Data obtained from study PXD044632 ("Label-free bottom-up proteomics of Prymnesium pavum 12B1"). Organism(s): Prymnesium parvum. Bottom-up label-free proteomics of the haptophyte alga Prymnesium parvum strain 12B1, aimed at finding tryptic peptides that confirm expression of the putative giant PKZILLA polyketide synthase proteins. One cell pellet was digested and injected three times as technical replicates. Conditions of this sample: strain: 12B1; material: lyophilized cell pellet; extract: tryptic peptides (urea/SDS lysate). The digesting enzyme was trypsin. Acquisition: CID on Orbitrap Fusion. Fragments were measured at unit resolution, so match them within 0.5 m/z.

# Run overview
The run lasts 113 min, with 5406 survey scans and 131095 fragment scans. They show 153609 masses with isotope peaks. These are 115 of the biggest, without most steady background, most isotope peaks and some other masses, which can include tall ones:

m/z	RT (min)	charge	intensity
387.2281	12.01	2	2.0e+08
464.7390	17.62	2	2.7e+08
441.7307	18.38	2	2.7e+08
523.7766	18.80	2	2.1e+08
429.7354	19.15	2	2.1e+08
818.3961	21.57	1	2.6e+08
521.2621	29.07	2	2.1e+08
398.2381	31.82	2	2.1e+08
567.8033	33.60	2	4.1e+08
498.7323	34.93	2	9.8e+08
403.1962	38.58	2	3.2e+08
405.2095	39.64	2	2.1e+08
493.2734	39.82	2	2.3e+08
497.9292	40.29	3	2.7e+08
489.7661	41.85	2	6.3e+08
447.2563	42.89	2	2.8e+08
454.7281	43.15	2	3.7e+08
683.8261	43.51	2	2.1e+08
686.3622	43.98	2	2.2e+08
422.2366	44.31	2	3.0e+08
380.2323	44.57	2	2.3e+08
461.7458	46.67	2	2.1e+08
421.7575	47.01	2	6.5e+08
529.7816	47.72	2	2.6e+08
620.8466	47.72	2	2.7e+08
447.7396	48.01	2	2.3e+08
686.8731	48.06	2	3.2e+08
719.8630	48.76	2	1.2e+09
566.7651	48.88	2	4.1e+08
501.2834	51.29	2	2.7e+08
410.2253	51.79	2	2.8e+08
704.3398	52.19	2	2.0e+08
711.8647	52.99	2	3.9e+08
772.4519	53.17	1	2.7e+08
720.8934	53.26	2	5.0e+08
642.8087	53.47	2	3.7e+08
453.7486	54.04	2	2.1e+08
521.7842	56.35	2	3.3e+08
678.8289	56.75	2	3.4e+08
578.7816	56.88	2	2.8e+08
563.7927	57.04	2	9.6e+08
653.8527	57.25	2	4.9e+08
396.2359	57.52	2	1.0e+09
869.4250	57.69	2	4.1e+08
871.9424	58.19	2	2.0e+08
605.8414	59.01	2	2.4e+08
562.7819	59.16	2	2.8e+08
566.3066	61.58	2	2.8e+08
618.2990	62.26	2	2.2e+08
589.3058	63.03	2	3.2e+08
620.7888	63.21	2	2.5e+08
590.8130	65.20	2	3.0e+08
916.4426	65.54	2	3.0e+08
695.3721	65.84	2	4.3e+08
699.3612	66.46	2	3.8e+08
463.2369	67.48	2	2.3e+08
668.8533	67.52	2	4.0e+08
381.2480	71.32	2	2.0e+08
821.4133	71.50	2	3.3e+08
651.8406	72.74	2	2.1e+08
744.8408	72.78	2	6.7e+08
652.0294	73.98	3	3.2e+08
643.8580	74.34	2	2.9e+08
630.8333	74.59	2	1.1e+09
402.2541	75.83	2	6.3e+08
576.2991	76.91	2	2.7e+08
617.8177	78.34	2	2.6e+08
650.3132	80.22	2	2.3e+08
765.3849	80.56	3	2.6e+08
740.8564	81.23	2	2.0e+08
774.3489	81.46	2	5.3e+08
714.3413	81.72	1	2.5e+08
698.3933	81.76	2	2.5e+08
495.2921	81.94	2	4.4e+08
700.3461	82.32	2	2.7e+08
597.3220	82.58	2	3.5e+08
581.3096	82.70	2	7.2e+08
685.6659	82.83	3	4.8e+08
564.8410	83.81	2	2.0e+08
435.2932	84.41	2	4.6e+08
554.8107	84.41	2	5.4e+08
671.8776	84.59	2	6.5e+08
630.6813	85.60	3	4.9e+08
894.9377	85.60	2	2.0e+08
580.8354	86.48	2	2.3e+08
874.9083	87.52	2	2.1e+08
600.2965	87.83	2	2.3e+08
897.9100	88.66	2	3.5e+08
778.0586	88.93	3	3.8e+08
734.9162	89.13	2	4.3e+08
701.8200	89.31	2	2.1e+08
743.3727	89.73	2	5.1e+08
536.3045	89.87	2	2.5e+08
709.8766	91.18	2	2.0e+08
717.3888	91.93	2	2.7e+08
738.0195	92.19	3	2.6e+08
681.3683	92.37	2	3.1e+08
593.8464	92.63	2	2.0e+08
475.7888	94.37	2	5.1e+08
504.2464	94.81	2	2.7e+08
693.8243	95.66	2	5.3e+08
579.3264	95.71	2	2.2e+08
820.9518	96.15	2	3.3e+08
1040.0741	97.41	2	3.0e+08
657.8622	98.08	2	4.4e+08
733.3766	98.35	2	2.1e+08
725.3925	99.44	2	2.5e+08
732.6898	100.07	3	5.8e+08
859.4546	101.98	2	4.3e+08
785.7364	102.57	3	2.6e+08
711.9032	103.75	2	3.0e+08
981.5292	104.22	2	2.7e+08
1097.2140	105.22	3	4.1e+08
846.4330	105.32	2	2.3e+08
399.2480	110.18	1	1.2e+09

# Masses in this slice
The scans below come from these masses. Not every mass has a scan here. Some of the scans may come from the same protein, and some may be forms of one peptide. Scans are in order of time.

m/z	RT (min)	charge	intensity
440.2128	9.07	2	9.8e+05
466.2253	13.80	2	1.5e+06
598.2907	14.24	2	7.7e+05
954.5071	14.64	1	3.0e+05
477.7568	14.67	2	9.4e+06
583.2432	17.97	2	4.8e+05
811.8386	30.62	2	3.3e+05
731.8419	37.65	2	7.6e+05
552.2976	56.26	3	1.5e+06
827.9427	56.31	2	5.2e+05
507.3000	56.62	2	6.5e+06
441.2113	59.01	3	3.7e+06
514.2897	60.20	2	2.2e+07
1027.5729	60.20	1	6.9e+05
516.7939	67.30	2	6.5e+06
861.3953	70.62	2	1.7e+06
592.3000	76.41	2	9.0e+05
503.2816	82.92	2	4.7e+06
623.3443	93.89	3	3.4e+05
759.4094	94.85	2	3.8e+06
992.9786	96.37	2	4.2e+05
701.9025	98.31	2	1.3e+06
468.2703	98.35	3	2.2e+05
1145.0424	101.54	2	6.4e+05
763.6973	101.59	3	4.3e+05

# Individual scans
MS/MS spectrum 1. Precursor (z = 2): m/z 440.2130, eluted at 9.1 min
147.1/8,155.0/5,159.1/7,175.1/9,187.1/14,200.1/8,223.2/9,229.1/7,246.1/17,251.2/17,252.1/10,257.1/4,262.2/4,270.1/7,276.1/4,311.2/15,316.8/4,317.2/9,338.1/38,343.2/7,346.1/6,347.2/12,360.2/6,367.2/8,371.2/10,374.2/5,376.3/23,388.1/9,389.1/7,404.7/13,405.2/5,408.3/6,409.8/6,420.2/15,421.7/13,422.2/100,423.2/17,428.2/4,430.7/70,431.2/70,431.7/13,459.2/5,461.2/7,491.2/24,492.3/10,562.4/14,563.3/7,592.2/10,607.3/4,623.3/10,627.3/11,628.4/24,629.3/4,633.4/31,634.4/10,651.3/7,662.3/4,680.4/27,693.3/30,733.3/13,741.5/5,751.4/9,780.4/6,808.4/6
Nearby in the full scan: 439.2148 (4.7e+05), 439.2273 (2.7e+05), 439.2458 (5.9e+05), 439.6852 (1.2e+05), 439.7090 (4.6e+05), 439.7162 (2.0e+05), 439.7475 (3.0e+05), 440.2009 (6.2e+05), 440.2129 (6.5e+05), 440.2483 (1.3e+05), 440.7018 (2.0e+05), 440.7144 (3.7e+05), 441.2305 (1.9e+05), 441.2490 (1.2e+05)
Peak annotations: {"y1": 147.1, "y2": 276.1, "y5": 623.3, "y6": 680.4, "y7": 751.4, "y7(2+)": 376.3, "y8": 808.4, "y8(2+)": 404.7, "b3": 200.1, "b4": 257.1, "b6": 491.2, "b8": 733.3, "y3-H2O": 371.2, "y6-H2O": 662.3, "a4": 229.1, "prec-H2O(2+)": 431.2, "b6 iso1": 492.3}
Best match: AGAGSM[+15.9949]IEK
Conf.: firm, 99%

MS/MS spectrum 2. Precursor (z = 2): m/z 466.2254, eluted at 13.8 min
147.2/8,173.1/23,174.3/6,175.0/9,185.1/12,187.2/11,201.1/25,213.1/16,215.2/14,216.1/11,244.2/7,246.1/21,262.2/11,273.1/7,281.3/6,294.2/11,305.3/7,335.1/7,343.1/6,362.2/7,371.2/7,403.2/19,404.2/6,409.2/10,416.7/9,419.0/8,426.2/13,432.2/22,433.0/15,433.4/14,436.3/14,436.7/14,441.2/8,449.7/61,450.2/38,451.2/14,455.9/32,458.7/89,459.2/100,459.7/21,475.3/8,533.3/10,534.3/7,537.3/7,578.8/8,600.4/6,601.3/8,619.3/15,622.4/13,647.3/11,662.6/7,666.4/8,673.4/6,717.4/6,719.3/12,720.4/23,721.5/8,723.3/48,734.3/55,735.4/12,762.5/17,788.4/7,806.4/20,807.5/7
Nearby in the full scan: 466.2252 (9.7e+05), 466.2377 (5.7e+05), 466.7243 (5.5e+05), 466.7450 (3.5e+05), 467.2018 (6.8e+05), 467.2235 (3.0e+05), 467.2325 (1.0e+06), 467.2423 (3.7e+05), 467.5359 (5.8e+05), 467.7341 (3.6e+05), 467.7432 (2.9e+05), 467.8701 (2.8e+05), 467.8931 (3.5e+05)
Peak annotations: no assignments
Best match: unknown

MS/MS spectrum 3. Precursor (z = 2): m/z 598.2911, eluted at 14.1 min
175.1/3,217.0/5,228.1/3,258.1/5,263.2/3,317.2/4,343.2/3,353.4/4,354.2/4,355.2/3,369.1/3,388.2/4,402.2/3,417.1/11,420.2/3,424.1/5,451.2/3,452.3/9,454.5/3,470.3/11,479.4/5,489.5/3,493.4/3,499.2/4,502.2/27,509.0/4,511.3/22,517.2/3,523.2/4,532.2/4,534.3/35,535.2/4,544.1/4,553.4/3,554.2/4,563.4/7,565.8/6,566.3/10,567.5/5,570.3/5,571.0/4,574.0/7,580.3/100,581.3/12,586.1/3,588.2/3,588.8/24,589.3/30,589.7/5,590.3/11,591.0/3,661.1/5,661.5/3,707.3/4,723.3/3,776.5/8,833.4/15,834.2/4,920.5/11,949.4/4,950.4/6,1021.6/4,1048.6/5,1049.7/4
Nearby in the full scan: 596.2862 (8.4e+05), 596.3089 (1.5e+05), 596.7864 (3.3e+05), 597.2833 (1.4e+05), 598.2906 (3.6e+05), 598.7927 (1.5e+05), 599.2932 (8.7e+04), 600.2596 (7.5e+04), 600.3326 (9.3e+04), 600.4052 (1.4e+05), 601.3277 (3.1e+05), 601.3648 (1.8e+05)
Peak annotations: {"y3": 317.2, "y4": 388.2, "y7": 661.5, "y8": 776.5, "y9": 833.4, "y9(2+)": 417.1, "y10": 920.5, "y11(2+)": 511.3, "b2": 175.1, "b5": 420.2, "b8": 707.3, "b11": 950.4, "y11-H2O(2+)": 502.2, "b3-H2O": 258.1, "b5-H2O": 402.2, "b6-H2O": 517.2, "b7-H2O": 588.2, "prec-H2O(2+)": 589.3}
Best match: SSTSGDATTAAVK
Conf.: firm, 99%

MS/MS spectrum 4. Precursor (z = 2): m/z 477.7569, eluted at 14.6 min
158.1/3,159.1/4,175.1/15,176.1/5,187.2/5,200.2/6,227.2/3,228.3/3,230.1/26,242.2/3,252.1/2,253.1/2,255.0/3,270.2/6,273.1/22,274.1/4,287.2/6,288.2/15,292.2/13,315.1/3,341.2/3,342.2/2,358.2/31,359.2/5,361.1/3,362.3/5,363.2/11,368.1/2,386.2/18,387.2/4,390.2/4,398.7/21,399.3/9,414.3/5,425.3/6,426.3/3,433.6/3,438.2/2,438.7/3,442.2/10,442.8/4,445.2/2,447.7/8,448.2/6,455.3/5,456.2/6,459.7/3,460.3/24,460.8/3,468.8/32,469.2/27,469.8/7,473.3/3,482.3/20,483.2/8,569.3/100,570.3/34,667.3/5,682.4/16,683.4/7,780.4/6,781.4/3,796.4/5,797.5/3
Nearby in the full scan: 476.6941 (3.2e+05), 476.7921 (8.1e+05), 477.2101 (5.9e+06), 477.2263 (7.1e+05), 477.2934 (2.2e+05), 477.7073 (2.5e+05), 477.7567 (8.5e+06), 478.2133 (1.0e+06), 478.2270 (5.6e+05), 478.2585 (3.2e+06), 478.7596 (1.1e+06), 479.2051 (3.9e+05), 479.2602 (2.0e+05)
Peak annotations: {"y1": 175.1, "y2": 288.2, "y3": 425.3, "y4": 482.3, "y5": 569.3, "y6": 682.4, "y7": 796.4, "y7(2+)": 398.7, "y8(2+)": 442.2, "b2": 159.1, "b3": 273.1, "b4": 386.2, "b5": 473.3, "b7": 667.3, "b8": 780.4, "y1-NH3": 158.1, "y2-H2O": 270.2, "b3-H2O": 255.0, "b5-H2O": 455.3, "b5-NH3": 456.2, "a4": 358.2, "a5": 445.2, "prec-H2O(2+)": 468.8, "b4 iso1": 387.2, "y4 iso1": 483.2, "y5 iso1": 570.3, "y6 iso1": 683.4, "b8 iso1": 781.4, "y7 iso1": 797.5}
Best match: ASNISGHLR
Conf.: firm, 99%

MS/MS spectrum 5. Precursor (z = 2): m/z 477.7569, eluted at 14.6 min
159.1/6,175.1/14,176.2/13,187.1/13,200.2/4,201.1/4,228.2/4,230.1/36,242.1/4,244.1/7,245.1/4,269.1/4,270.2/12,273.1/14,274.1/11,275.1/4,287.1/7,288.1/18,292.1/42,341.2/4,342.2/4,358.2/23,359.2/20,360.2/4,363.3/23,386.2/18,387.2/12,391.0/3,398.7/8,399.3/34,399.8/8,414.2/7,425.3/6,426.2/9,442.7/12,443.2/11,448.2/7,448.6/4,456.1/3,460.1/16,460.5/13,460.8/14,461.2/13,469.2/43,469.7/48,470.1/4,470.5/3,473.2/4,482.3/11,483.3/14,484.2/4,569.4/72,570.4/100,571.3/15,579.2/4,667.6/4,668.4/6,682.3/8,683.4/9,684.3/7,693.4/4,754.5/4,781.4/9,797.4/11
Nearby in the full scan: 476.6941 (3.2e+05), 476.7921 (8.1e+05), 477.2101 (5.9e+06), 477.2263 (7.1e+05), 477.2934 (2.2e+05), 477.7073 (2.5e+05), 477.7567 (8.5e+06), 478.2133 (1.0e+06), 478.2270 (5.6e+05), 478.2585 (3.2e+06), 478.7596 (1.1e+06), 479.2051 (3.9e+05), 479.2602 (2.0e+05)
Same precursor as scan 4 and at about the same time. Recurring here: scan 4's b5, y1, y2, y3, y4, y5, y6 and y7(2+).
Peak annotations: {"y1": 175.1, "y2": 288.1, "y3": 425.3, "y4": 482.3, "y5": 569.4, "y6": 682.3, "y7(2+)": 398.7, "b2": 159.1, "b3": 273.1, "b4": 386.2, "b5": 473.2, "y2-H2O": 270.2, "b5-NH3": 456.1, "a4": 358.2, "prec-NH3(2+)": 469.7}
Best match: ASNISGHLR
Conf.: firm, 99%

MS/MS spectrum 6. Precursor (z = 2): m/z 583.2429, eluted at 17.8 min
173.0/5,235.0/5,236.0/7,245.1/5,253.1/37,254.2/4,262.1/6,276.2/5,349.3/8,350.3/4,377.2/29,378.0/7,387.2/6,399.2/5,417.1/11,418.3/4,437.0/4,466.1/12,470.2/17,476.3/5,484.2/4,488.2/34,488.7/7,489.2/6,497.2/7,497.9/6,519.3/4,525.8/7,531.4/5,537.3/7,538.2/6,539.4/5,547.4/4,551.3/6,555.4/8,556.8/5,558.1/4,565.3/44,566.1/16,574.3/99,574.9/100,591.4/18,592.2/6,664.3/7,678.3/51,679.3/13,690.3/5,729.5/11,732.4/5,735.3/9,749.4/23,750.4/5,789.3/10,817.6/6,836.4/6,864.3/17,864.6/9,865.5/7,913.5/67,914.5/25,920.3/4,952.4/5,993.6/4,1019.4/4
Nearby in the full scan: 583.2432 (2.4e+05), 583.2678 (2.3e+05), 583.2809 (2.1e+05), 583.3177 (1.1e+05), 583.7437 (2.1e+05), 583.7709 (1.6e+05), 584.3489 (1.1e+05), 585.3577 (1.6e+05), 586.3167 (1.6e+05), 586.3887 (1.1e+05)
Peak annotations: {"y2": 276.2, "y3": 377.2, "y4": 476.3, "y5": 591.4, "y6": 678.3, "y7": 749.4, "y8": 864.3, "y9(2+)": 497.2, "b2": 173.0, "b4": 417.1, "b5": 488.2, "b7": 690.3, "b8": 789.3, "b10": 1019.4, "y7-NH3": 732.4, "b4-H2O": 399.2, "b5-H2O": 470.2, "prec-H2O(2+)": 574.3, "y3 iso1": 378.0, "y5 iso1": 592.2, "y6 iso1": 679.3, "y7 iso1": 750.4}
Best match: GDEDASDVTEK
Conf.: firm, 99%

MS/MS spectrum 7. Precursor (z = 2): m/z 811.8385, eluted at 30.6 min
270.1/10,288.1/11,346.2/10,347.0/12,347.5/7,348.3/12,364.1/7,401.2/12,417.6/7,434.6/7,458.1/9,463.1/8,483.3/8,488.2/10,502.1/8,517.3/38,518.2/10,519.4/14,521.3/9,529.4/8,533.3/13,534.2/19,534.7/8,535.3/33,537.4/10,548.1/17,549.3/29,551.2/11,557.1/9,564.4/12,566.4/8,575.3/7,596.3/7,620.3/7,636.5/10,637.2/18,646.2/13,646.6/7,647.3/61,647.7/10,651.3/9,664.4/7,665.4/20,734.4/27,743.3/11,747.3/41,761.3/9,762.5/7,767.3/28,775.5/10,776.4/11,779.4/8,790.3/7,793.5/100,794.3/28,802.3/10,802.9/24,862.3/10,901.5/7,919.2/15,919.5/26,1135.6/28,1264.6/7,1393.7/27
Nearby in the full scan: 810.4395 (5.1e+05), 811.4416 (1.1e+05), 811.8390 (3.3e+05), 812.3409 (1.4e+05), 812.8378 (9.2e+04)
Peak annotations: {"y2": 288.1, "y5": 647.3, "y6": 734.4, "y8": 862.3, "y9": 919.5, "y11": 1135.6, "y12": 1264.6, "y13": 1393.7, "b4": 488.2, "b5": 575.3, "b7": 761.3, "y2-H2O": 270.1, "y9-H2O": 901.5, "b5-H2O": 557.1, "b7-H2O": 743.3, "a8": 790.3, "prec-H2O(2+)": 802.9}
Best match: TQEESEGGASDDELR
Conf.: firm, 99%

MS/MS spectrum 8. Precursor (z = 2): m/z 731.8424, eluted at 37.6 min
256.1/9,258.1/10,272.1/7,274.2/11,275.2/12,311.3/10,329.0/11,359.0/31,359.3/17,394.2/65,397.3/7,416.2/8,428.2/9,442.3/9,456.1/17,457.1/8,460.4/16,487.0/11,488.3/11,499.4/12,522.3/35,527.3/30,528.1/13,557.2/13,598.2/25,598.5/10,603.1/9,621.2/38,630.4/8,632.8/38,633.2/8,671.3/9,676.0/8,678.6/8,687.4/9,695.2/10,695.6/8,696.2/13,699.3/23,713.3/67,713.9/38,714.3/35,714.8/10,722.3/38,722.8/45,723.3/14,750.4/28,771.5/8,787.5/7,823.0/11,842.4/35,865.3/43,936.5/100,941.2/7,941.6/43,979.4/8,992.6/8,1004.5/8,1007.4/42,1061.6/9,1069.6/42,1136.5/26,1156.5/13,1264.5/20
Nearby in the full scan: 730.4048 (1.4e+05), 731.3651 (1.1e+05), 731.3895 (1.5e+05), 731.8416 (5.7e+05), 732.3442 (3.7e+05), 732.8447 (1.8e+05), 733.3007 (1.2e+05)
Peak annotations: {"y3": 394.2, "y4": 522.3, "y5": 621.2, "y6": 750.4, "y7": 865.3, "y8": 936.5, "y9": 1007.4, "y10": 1136.5, "y11": 1264.5, "y11(2+)": 632.8, "b4": 456.1, "b5": 527.3, "b7": 713.3, "b8": 842.4, "b9": 941.6, "b10": 1069.6, "b11": 1156.5, "a4": 428.2, "prec-H2O(2+)": 722.8, "b5 iso1": 528.1}
Best match: VVQEAADEVQSC[+57.0215]K
Conf.: firm, 99%

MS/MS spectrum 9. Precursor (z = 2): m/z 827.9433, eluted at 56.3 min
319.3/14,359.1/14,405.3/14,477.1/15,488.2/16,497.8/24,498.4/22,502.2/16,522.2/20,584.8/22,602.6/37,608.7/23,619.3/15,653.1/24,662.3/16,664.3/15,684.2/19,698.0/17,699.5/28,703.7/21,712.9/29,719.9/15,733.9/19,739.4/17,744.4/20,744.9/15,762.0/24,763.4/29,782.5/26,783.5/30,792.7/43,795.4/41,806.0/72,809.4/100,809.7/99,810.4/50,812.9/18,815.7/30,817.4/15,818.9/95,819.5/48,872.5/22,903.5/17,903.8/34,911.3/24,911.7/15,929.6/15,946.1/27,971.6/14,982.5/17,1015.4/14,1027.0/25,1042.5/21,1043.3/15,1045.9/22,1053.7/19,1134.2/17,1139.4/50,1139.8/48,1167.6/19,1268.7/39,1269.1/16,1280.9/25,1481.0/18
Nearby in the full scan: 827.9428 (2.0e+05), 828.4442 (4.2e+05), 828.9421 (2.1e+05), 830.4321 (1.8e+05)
Peak annotations: {"y5": 602.6, "y7": 744.4, "y8": 872.5, "y9": 971.6, "y10": 1042.5, "y10(2+)": 522.2, "y11": 1139.4, "y12": 1268.7, "b6": 684.2, "b7": 783.5, "b8": 911.7, "b9": 982.5, "b10": 1053.7, "b11": 1167.6, "b12": 1280.9, "b14": 1481.0, "b4-H2O": 498.4, "y4 or a4": 488.2, "prec-H2O(2+)": 818.9}
Best match: TEREPAVQAANLSLR
Conf.: firm, 99%

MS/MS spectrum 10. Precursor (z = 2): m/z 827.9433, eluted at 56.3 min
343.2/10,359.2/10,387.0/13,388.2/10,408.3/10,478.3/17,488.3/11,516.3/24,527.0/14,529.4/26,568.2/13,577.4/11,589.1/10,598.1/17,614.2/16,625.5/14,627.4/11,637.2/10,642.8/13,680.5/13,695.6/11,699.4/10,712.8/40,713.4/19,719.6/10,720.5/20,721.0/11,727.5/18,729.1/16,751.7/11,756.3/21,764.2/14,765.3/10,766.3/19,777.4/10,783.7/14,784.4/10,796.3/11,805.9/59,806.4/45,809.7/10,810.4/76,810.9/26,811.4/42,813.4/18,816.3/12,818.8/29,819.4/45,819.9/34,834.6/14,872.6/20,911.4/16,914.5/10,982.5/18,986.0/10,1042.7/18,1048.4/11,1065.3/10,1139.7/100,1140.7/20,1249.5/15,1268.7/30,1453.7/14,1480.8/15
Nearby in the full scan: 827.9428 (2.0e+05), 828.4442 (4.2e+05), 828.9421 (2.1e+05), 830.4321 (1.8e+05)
The same precursor as scan 9 and at about the same time. Recurring here: that scan's b8, b9, b14, y8, y10, y11 and y12.
Peak annotations: {"y4": 488.3, "y8": 872.6, "y10": 1042.7, "y11": 1139.7, "y12": 1268.7, "y13(2+)": 712.8, "b4": 516.3, "b8": 911.4, "b9": 982.5, "b14": 1480.8, "b7-NH3": 766.3, "a3": 359.2, "prec-H2O(2+)": 819.4, "prec-NH3(2+)": 819.9, "y11 iso1": 1140.7}
Best match: TEREPAVQAANLSLR
Conf.: firm, 99%

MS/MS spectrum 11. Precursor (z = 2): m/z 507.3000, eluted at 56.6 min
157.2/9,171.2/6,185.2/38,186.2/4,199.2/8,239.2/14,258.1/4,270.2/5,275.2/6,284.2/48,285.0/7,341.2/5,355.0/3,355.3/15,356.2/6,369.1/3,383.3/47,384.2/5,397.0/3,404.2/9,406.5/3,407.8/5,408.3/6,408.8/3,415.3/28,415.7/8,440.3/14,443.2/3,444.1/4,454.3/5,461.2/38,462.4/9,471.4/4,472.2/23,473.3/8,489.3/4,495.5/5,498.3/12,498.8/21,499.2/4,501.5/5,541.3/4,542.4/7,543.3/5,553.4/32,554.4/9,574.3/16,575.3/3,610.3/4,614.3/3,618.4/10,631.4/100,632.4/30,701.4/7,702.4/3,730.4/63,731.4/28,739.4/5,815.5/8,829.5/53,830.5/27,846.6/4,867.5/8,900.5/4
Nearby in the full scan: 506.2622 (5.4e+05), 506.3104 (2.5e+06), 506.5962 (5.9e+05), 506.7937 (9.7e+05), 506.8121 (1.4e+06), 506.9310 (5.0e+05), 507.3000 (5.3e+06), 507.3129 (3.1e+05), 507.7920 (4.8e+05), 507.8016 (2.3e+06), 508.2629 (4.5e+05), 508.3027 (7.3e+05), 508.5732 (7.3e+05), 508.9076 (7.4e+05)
Peak annotations: {"y2": 275.2, "y3": 404.2, "y4": 461.2, "y5": 574.3, "y6": 631.4, "y7": 730.4, "y8": 829.5, "y8(2+)": 415.3, "y9": 900.5, "b2": 185.2, "b3": 284.2, "b4": 383.3, "b5": 440.3, "b6": 553.4, "b8": 739.4, "b9": 867.5, "y2-NH3": 258.1, "y4-H2O": 443.2, "y4-NH3": 444.1, "y6-NH3": 614.3, "a2": 157.2, "a4": 355.3, "prec-H2O(2+)": 498.3, "b4 iso1": 384.2, "y4 iso1": 462.4, "b6 iso1": 554.4, "y5 iso1": 575.3, "y6 iso1": 632.4, "y7 iso1": 731.4, "y8 iso1": 830.5}
Best match: LAVVGLGEQK
Conf.: firm, 99%

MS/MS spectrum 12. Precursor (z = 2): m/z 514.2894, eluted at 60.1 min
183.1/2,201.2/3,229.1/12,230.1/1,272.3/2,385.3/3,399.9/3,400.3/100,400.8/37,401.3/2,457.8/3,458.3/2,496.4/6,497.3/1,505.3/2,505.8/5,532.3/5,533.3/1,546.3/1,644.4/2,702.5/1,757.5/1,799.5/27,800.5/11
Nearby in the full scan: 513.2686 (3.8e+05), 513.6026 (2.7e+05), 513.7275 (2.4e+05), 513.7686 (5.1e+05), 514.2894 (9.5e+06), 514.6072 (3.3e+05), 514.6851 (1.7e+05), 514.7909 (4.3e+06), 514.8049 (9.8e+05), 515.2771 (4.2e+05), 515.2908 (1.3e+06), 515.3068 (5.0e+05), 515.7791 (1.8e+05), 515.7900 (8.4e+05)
Peak annotations: {"y5": 532.3, "y8": 799.5, "y8(2+)": 400.3, "y9(2+)": 457.8, "b2": 229.1, "b5": 496.4, "a2": 201.2, "b5 iso1": 497.3, "y5 iso1": 533.3, "y8 iso1": 800.5}
Best match: IDPGIGNLTK
Conf.: good, 90%

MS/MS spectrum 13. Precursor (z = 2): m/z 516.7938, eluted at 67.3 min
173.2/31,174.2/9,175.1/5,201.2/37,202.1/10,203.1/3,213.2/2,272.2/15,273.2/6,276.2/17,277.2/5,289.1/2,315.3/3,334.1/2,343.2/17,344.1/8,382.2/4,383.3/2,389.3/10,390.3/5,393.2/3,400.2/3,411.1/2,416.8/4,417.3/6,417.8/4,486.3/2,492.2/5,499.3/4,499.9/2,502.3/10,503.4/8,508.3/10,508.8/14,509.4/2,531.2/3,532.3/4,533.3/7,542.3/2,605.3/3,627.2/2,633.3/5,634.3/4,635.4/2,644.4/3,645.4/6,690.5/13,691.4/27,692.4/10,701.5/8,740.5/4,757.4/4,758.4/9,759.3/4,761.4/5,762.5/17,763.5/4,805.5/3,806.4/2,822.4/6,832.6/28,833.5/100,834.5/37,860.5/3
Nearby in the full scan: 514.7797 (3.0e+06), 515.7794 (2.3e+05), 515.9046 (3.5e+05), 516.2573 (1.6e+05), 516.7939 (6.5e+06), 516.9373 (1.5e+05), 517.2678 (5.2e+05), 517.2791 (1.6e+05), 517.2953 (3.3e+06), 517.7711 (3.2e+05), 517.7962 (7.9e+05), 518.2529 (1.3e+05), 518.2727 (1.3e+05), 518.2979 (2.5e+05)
Peak annotations: {"y1": 175.1, "y2": 276.2, "y3": 389.3, "y4": 502.3, "y5": 633.3, "y6": 690.5, "y7": 761.4, "y8": 832.6, "y8(2+)": 416.8, "b2": 201.2, "b3": 272.2, "b4": 343.2, "b5": 400.2, "b6": 531.2, "b7": 644.4, "b8": 757.4, "b5-H2O": 382.2, "a2": 173.2, "a4": 315.3, "prec-NH3(2+)": 508.8}
Best match: TVAAGMLLTR
Conf.: firm, 99%

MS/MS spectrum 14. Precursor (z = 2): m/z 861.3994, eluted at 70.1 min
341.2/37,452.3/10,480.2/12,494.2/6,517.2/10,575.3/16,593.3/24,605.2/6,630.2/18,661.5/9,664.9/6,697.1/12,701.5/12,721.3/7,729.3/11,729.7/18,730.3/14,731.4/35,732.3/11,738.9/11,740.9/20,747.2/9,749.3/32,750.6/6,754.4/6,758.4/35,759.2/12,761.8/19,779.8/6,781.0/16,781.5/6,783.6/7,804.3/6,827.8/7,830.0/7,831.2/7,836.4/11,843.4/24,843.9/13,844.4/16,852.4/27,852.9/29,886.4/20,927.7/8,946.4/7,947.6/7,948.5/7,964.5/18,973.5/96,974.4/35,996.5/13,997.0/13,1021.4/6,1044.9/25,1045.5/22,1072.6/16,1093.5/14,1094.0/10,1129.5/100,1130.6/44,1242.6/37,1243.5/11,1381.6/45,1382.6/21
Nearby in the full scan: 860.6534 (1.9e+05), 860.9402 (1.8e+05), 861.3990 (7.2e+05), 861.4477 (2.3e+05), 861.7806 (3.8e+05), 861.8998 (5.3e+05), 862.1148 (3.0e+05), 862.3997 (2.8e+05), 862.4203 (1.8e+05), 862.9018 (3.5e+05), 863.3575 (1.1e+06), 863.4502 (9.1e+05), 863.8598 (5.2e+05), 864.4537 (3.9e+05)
Peak annotations: {"y3": 341.2, "y5": 630.2, "y7": 758.4, "y8": 886.4, "y9": 973.5, "y10": 1072.6, "y11": 1129.5, "y12": 1242.6, "y14(2+)": 738.9, "b5": 480.2, "b6": 593.3, "b8": 749.3, "b9": 836.4, "b10": 964.5, "b11": 1021.4, "b14": 1381.6, "b6-H2O": 575.3, "b8-H2O": 731.4, "b10-H2O": 946.4, "a8": 721.3, "a5 or y4-H2O": 452.3, "prec-H2O(2+)": 852.4, "b8-H2O iso1": 732.3, "y7 iso1": 759.2, "y9 iso1": 974.4, "y11 iso1": 1130.6, "y12 iso1": 1243.5, "b14 iso1": 1382.6}
Best match: GMGAYLGVSQGAC[+57.0215]EPPK
Conf.: firm, 99%

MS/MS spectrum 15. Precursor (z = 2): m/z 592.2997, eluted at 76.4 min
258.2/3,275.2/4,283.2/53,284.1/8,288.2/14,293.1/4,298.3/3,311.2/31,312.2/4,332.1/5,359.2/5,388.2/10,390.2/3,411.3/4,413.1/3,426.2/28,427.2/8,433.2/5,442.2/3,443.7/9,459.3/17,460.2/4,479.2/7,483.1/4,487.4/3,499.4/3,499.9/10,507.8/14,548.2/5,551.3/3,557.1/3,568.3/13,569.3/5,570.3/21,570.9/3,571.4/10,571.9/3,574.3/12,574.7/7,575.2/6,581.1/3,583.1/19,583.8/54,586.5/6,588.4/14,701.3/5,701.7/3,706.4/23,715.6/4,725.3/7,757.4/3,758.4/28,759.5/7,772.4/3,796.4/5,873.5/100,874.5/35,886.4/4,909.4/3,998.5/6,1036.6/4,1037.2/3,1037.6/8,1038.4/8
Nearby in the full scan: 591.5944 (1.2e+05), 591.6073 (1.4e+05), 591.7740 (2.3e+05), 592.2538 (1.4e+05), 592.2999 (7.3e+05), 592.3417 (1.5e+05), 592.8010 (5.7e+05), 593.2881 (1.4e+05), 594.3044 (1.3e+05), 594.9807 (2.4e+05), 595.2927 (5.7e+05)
Peak annotations: {"y2": 275.2, "y3": 388.2, "y4": 459.3, "y5": 588.4, "y6": 701.3, "y7": 758.4, "y8": 873.5, "y9": 1036.6, "b2": 311.2, "b3": 426.2, "b4": 483.1, "b6": 725.3, "b7": 796.4, "b8": 909.4, "b9": 1037.6, "y2-NH3": 258.2, "y5-H2O": 570.3, "b2-H2O": 293.1, "a2": 283.2, "a5": 568.3, "prec-H2O(2+)": 583.1, "b3 iso1": 427.2, "y4 iso1": 460.2, "y7 iso1": 759.5, "y8 iso1": 874.5}
Best match: FYDGIEALQK
Conf.: firm, 99%

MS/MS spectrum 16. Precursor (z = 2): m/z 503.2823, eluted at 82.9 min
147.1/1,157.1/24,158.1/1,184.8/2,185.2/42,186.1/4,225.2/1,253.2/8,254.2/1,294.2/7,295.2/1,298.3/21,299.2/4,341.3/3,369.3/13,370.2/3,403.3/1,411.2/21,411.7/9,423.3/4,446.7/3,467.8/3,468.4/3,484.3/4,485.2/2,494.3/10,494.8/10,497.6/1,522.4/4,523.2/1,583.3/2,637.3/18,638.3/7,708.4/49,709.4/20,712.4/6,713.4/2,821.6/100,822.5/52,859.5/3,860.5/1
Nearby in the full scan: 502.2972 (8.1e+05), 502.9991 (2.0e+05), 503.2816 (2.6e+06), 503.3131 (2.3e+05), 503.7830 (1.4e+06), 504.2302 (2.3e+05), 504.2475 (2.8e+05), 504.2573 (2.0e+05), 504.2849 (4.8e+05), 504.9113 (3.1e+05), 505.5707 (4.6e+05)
Peak annotations: {"y1": 147.1, "y2": 294.2, "y3": 423.3, "y4": 522.4, "y5": 637.3, "y6": 708.4, "y7": 821.6, "y7(2+)": 411.2, "y8(2+)": 467.8, "b2": 185.2, "b3": 298.3, "b4": 369.3, "b5": 484.3, "b6": 583.3, "b7": 712.4, "b8": 859.5, "a2": 157.1, "a4": 341.3, "prec-H2O(2+)": 494.3, "b4 iso1": 370.2, "b5 iso1": 485.2, "y4 iso1": 523.2, "y5 iso1": 638.3, "y6 iso1": 709.4, "b7 iso1": 713.4, "y7 iso1": 822.5, "b8 iso1": 860.5}
Best match: ALLADVEFK
Conf.: firm, 99%

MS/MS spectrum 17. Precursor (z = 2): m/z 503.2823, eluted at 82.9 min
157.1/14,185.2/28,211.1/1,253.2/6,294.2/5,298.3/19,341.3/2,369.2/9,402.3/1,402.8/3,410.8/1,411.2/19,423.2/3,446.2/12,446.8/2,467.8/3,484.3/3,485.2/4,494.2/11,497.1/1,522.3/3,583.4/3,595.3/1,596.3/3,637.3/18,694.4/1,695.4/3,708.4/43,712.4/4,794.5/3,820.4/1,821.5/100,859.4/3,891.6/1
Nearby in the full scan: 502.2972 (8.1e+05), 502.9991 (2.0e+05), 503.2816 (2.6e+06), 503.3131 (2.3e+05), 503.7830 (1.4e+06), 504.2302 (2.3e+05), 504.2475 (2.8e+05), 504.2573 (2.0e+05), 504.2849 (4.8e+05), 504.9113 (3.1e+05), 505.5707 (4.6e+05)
Same precursor as scan 16 and at about the same time. Shared peaks include scan 16's y2, y3, y4, y5, y6, y7, y7(2+) and y8(2+).
Peak annotations: {"y2": 294.2, "y3": 423.2, "y4": 522.3, "y5": 637.3, "y6": 708.4, "y7": 821.5, "y7(2+)": 411.2, "y8(2+)": 467.8, "b2": 185.2, "b3": 298.3, "b4": 369.2, "b5": 484.3, "b6": 583.4, "b7": 712.4, "b8": 859.4, "b7-H2O": 694.4, "b7-NH3": 695.4, "a2": 157.1, "prec-H2O(2+)": 494.2}
Best match: ALLADVEFK
Conf.: firm, 99%

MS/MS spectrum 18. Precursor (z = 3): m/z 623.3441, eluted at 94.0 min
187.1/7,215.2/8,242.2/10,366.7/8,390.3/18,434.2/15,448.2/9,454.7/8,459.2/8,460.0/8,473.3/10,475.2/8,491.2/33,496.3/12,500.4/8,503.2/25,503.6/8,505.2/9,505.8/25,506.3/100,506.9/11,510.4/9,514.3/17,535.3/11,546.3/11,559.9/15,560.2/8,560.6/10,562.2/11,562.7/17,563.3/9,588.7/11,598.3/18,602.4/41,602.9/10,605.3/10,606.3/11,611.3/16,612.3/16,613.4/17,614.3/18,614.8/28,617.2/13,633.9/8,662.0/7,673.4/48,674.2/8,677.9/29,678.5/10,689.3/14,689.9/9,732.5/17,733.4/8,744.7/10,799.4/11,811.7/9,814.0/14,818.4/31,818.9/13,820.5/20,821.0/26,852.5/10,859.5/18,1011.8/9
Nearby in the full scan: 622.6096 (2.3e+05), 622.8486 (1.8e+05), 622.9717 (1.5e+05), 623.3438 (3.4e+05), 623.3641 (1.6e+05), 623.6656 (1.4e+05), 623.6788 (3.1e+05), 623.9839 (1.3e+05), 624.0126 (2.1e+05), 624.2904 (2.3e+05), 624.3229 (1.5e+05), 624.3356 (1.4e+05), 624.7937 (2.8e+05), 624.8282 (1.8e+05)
Peak annotations: {"y4": 390.3, "y5": 503.2, "y6": 602.4, "y7": 673.4, "y9": 859.5, "y16(2+)": 814.0, "b2": 242.2, "b9(2+)": 505.8, "b11(2+)": 598.3, "b12(2+)": 633.9, "b9-H2O(2+)": 496.3, "b17-H2O(2+)": 852.5, "y7 iso1": 674.2}
Best match: LQELHLFGADAAVITAAK
Conf.: good, 90%

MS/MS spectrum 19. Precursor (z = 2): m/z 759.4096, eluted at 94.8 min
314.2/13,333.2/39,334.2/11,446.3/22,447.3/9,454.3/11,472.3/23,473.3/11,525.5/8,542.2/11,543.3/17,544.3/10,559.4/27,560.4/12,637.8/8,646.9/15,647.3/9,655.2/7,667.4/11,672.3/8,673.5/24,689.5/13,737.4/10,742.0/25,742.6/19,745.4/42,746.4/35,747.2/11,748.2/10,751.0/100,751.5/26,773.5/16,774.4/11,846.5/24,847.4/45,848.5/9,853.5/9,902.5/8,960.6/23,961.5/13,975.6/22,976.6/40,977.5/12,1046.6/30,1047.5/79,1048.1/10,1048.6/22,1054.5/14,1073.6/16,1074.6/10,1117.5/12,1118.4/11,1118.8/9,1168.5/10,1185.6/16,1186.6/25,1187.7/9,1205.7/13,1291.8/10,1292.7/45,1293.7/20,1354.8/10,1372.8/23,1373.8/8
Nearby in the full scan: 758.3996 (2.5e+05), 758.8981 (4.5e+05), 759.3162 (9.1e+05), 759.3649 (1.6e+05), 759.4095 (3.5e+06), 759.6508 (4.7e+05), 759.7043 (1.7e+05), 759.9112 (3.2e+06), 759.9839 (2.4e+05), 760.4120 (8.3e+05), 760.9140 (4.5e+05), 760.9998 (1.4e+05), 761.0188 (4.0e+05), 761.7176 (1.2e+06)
Peak annotations: {"y2": 333.2, "y3": 446.3, "y4": 559.4, "y6": 745.4, "y7": 846.5, "y8": 975.6, "y9": 1046.6, "y10": 1117.5, "y12": 1291.8, "b3": 314.2, "b5": 472.3, "b6": 543.3, "b7": 672.3, "b8": 773.5, "b12": 1185.6, "y11-H2O": 1186.6, "b5-H2O": 454.3, "b11-H2O": 1054.5, "y3 iso1": 447.3, "y4 iso1": 560.4, "y11-H2O iso1": 1187.7}
Best match: LLSSAAETGELLWK
Conf.: firm, 99%

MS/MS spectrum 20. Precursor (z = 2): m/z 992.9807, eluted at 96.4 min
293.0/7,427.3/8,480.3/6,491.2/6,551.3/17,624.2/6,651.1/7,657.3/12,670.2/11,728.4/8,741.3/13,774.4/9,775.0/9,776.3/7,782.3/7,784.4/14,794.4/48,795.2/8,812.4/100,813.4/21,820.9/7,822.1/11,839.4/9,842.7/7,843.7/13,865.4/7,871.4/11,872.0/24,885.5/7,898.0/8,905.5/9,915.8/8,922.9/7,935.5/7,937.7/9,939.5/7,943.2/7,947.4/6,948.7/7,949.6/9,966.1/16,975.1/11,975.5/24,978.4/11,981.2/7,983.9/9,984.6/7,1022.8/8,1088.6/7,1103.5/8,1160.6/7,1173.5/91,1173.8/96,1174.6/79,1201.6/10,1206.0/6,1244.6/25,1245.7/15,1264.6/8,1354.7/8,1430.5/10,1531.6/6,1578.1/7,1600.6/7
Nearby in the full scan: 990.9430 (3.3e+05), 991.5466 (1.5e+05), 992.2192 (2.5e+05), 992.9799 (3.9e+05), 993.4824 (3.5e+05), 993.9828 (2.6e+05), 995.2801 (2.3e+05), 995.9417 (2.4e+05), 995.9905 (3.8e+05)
Peak annotations: {"y5": 551.3, "y11": 1173.8, "y12": 1244.6, "y14": 1430.5, "y15": 1531.6, "y17(2+)": 871.4, "y19(2+)": 935.5, "b7": 670.2, "b8": 741.3, "b9": 812.4, "b13": 1264.6, "y18-H2O(2+)": 898.0, "b9-H2O": 794.4, "a9": 784.4, "prec-H2O(2+)": 983.9, "b9-H2O iso1": 795.2, "b9 iso1": 813.4, "y12 iso1": 1245.7}
Best match: DGAPLTDAAPPEEAVSAAFR
Conf.: good, 90%

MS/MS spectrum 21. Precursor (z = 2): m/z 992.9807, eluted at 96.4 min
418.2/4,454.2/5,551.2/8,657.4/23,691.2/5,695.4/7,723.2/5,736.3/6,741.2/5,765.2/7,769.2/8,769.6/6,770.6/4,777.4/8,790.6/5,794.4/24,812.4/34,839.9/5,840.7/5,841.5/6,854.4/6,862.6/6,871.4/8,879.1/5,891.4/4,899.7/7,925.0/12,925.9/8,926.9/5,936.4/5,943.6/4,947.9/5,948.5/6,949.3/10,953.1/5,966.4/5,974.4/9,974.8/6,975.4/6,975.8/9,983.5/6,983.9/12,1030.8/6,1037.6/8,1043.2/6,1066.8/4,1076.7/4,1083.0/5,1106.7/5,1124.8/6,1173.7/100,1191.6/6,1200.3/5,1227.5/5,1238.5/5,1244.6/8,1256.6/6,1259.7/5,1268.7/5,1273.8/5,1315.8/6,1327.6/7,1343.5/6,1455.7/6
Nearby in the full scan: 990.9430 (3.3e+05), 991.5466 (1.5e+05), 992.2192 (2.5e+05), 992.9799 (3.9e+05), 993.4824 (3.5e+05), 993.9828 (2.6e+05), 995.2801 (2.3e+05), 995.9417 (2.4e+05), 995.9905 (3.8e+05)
The same precursor as scan 20 and at about the same time. Shared peaks include scan 20's b8, b9, y5, y11 and y12.
Peak annotations: {"y5": 551.2, "y11": 1173.7, "y12": 1244.6, "y13": 1315.8, "b5": 454.2, "b8": 741.2, "b9": 812.4, "y12-NH3": 1227.5, "b8-H2O": 723.2, "b9-H2O": 794.4, "b10-H2O": 891.4, "prec-H2O(2+)": 983.9}
Best match: DGAPLTDAAPPEEAVSAAFR
Conf.: good, 90%

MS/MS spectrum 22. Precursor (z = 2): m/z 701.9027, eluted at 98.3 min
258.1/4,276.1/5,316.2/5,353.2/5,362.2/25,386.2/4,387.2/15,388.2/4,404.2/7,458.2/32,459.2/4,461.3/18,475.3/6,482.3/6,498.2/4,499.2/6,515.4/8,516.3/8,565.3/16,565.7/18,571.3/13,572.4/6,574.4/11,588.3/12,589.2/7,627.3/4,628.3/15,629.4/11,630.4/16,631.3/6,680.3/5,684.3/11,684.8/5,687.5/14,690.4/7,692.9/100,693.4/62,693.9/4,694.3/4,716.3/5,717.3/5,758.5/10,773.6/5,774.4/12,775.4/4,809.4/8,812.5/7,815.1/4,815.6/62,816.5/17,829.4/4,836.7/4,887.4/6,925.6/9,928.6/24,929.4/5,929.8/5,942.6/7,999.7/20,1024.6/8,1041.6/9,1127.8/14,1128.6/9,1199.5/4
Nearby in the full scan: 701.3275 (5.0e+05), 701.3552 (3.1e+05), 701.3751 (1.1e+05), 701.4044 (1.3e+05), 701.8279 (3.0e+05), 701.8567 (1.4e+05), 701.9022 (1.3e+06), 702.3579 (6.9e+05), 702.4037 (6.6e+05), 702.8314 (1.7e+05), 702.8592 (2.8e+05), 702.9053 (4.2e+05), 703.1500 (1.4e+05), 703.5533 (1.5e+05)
Peak annotations: {"y3": 362.2, "y4": 461.3, "y5": 574.4, "y6": 687.5, "y7": 758.5, "y8": 815.6, "y9": 928.6, "y10": 999.7, "y12": 1127.8, "b2": 276.1, "b4": 404.2, "b5": 475.3, "b6": 588.3, "b8": 716.3, "b9": 829.4, "b10": 942.6, "b11": 1041.6, "b3-NH3": 316.2, "b4-H2O": 386.2, "b4-NH3": 387.2, "b5-NH3": 458.2, "b6-NH3": 571.3, "b7-H2O": 627.3, "b7-NH3": 628.3, "b9-NH3": 812.5, "b11-NH3": 1024.6, "prec-H2O(2+)": 692.9, "b4-NH3 iso1": 388.2, "b5-NH3 iso1": 459.2, "b6-NH3 iso1": 572.4, "y8 iso1": 816.5, "y9 iso1": 929.4}
Best match: QFGAALGALIVSQK
Conf.: firm, 99%

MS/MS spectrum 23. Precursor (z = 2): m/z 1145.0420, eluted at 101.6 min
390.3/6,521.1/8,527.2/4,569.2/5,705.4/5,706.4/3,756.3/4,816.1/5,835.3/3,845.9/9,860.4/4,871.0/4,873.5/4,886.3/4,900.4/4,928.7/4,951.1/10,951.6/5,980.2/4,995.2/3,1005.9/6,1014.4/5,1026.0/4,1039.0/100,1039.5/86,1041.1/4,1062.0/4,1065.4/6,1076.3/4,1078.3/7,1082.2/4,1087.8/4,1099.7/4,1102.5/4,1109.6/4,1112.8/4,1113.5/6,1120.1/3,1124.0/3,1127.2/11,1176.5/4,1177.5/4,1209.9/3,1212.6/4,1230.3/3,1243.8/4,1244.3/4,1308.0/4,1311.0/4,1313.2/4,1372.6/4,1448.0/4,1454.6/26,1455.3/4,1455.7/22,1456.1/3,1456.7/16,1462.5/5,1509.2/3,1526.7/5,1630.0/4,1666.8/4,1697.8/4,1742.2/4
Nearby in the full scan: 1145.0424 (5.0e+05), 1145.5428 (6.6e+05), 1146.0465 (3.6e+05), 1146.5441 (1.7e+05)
Peak annotations: {"y4": 390.3, "y7": 705.4, "y10": 1078.3, "y14": 1462.5, "y19(2+)": 1039.0, "b15": 1697.8}
Best match: VLPPEQYEGVVEEDISDAGSR
Conf.: good, 90%

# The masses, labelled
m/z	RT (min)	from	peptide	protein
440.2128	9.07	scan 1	AGAGSM[+15.9949]IEK	Cytosol aminopeptidase domain-containing protein (A0AB34K1E9)
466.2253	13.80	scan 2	not assigned	-
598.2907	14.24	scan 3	SSTSGDATTAAVK	protein disulfide-isomerase (A0AB34K0D5)
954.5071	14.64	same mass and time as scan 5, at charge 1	ASNISGHLR	30S ribosomal protein S21 (A0AB34JW40)
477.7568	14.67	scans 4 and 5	ASNISGHLR	30S ribosomal protein S21 (A0AB34JW40)
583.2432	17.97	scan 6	GDEDASDVTEK	protein disulfide-isomerase (A0AB34K0D5)
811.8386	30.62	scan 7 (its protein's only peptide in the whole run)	TQEESEGGASDDELR	Dynamin GTPase (A0AB34K2N6) (rests on one peptide)
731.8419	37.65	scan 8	VVQEAADEVQSC[+57.0215]K	G domain-containing protein (A0AB34J3V9)
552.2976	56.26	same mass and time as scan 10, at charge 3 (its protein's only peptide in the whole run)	TEREPAVQAANLSLR	14 kDa phosphohistidine phosphatase (A0AB34IEP7) (rests on one peptide)
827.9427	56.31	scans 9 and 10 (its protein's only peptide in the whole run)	TEREPAVQAANLSLR	14 kDa phosphohistidine phosphatase (A0AB34IEP7) (rests on one peptide)
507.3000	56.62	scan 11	LAVVGLGEQK	Cytosol aminopeptidase domain-containing protein (A0AB34K1E9)
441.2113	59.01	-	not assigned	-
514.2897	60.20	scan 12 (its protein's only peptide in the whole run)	IDPGIGNLTK	Phospholipid scramblase (A0AB34JD31) (rests on one peptide)
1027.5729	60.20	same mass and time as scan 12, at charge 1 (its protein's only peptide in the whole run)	IDPGIGNLTK	Phospholipid scramblase (A0AB34JD31) (rests on one peptide)
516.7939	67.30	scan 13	TVAAGMLLTR	Cytosol aminopeptidase domain-containing protein (A0AB34K1E9)
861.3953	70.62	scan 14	GMGAYLGVSQGAC[+57.0215]EPPK	Cytosol aminopeptidase domain-containing protein (A0AB34K1E9)
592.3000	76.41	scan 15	FYDGIEALQK	G domain-containing protein (A0AB34J3V9)
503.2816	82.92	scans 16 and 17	ALLADVEFK	Cytosol aminopeptidase domain-containing protein (A0AB34K1E9)
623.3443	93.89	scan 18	LQELHLFGADAAVITAAK	Cytosol aminopeptidase domain-containing protein (A0AB34K1E9)
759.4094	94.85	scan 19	LLSSAAETGELLWK	Cytosol aminopeptidase domain-containing protein (A0AB34K1E9)
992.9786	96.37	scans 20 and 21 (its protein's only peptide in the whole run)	DGAPLTDAAPPEEAVSAAFR	Uncharacterized protein (A0AB34K1S7) (rests on one peptide)
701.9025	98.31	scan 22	QFGAALGALIVSQK	Cytosol aminopeptidase domain-containing protein (A0AB34K1E9)
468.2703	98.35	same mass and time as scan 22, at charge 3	QFGAALGALIVSQK	Cytosol aminopeptidase domain-containing protein (A0AB34K1E9)
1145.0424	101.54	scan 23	VLPPEQYEGVVEEDISDAGSR	protein disulfide-isomerase (A0AB34K0D5)
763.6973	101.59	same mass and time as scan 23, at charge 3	VLPPEQYEGVVEEDISDAGSR	protein disulfide-isomerase (A0AB34K0D5)

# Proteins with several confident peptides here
- Scans 1, 11, 13, 14, 16, 17, 18, 19 and 22: 8 peptides of Cytosol aminopeptidase domain-containing protein (AB1Y20_015781, A0AB34K1E9). These scans cover residues 687-695, 715-724, 733-746, 791-818, 861-877, 911-919 and 1038-1051 of its 1129 residues.
- Scans 3, 6 and 23: 3 peptides of protein disulfide-isomerase (AB1Y20_015103, A0AB34K0D5). These scans cover residues 375-385 and 401-434 of its 518 residues.
- Scans 8 and 15: 2 peptides of G domain-containing protein (AB1Y20_005289, A0AB34J3V9). These scans cover residues 599-611 and 664-673 of its 736 residues.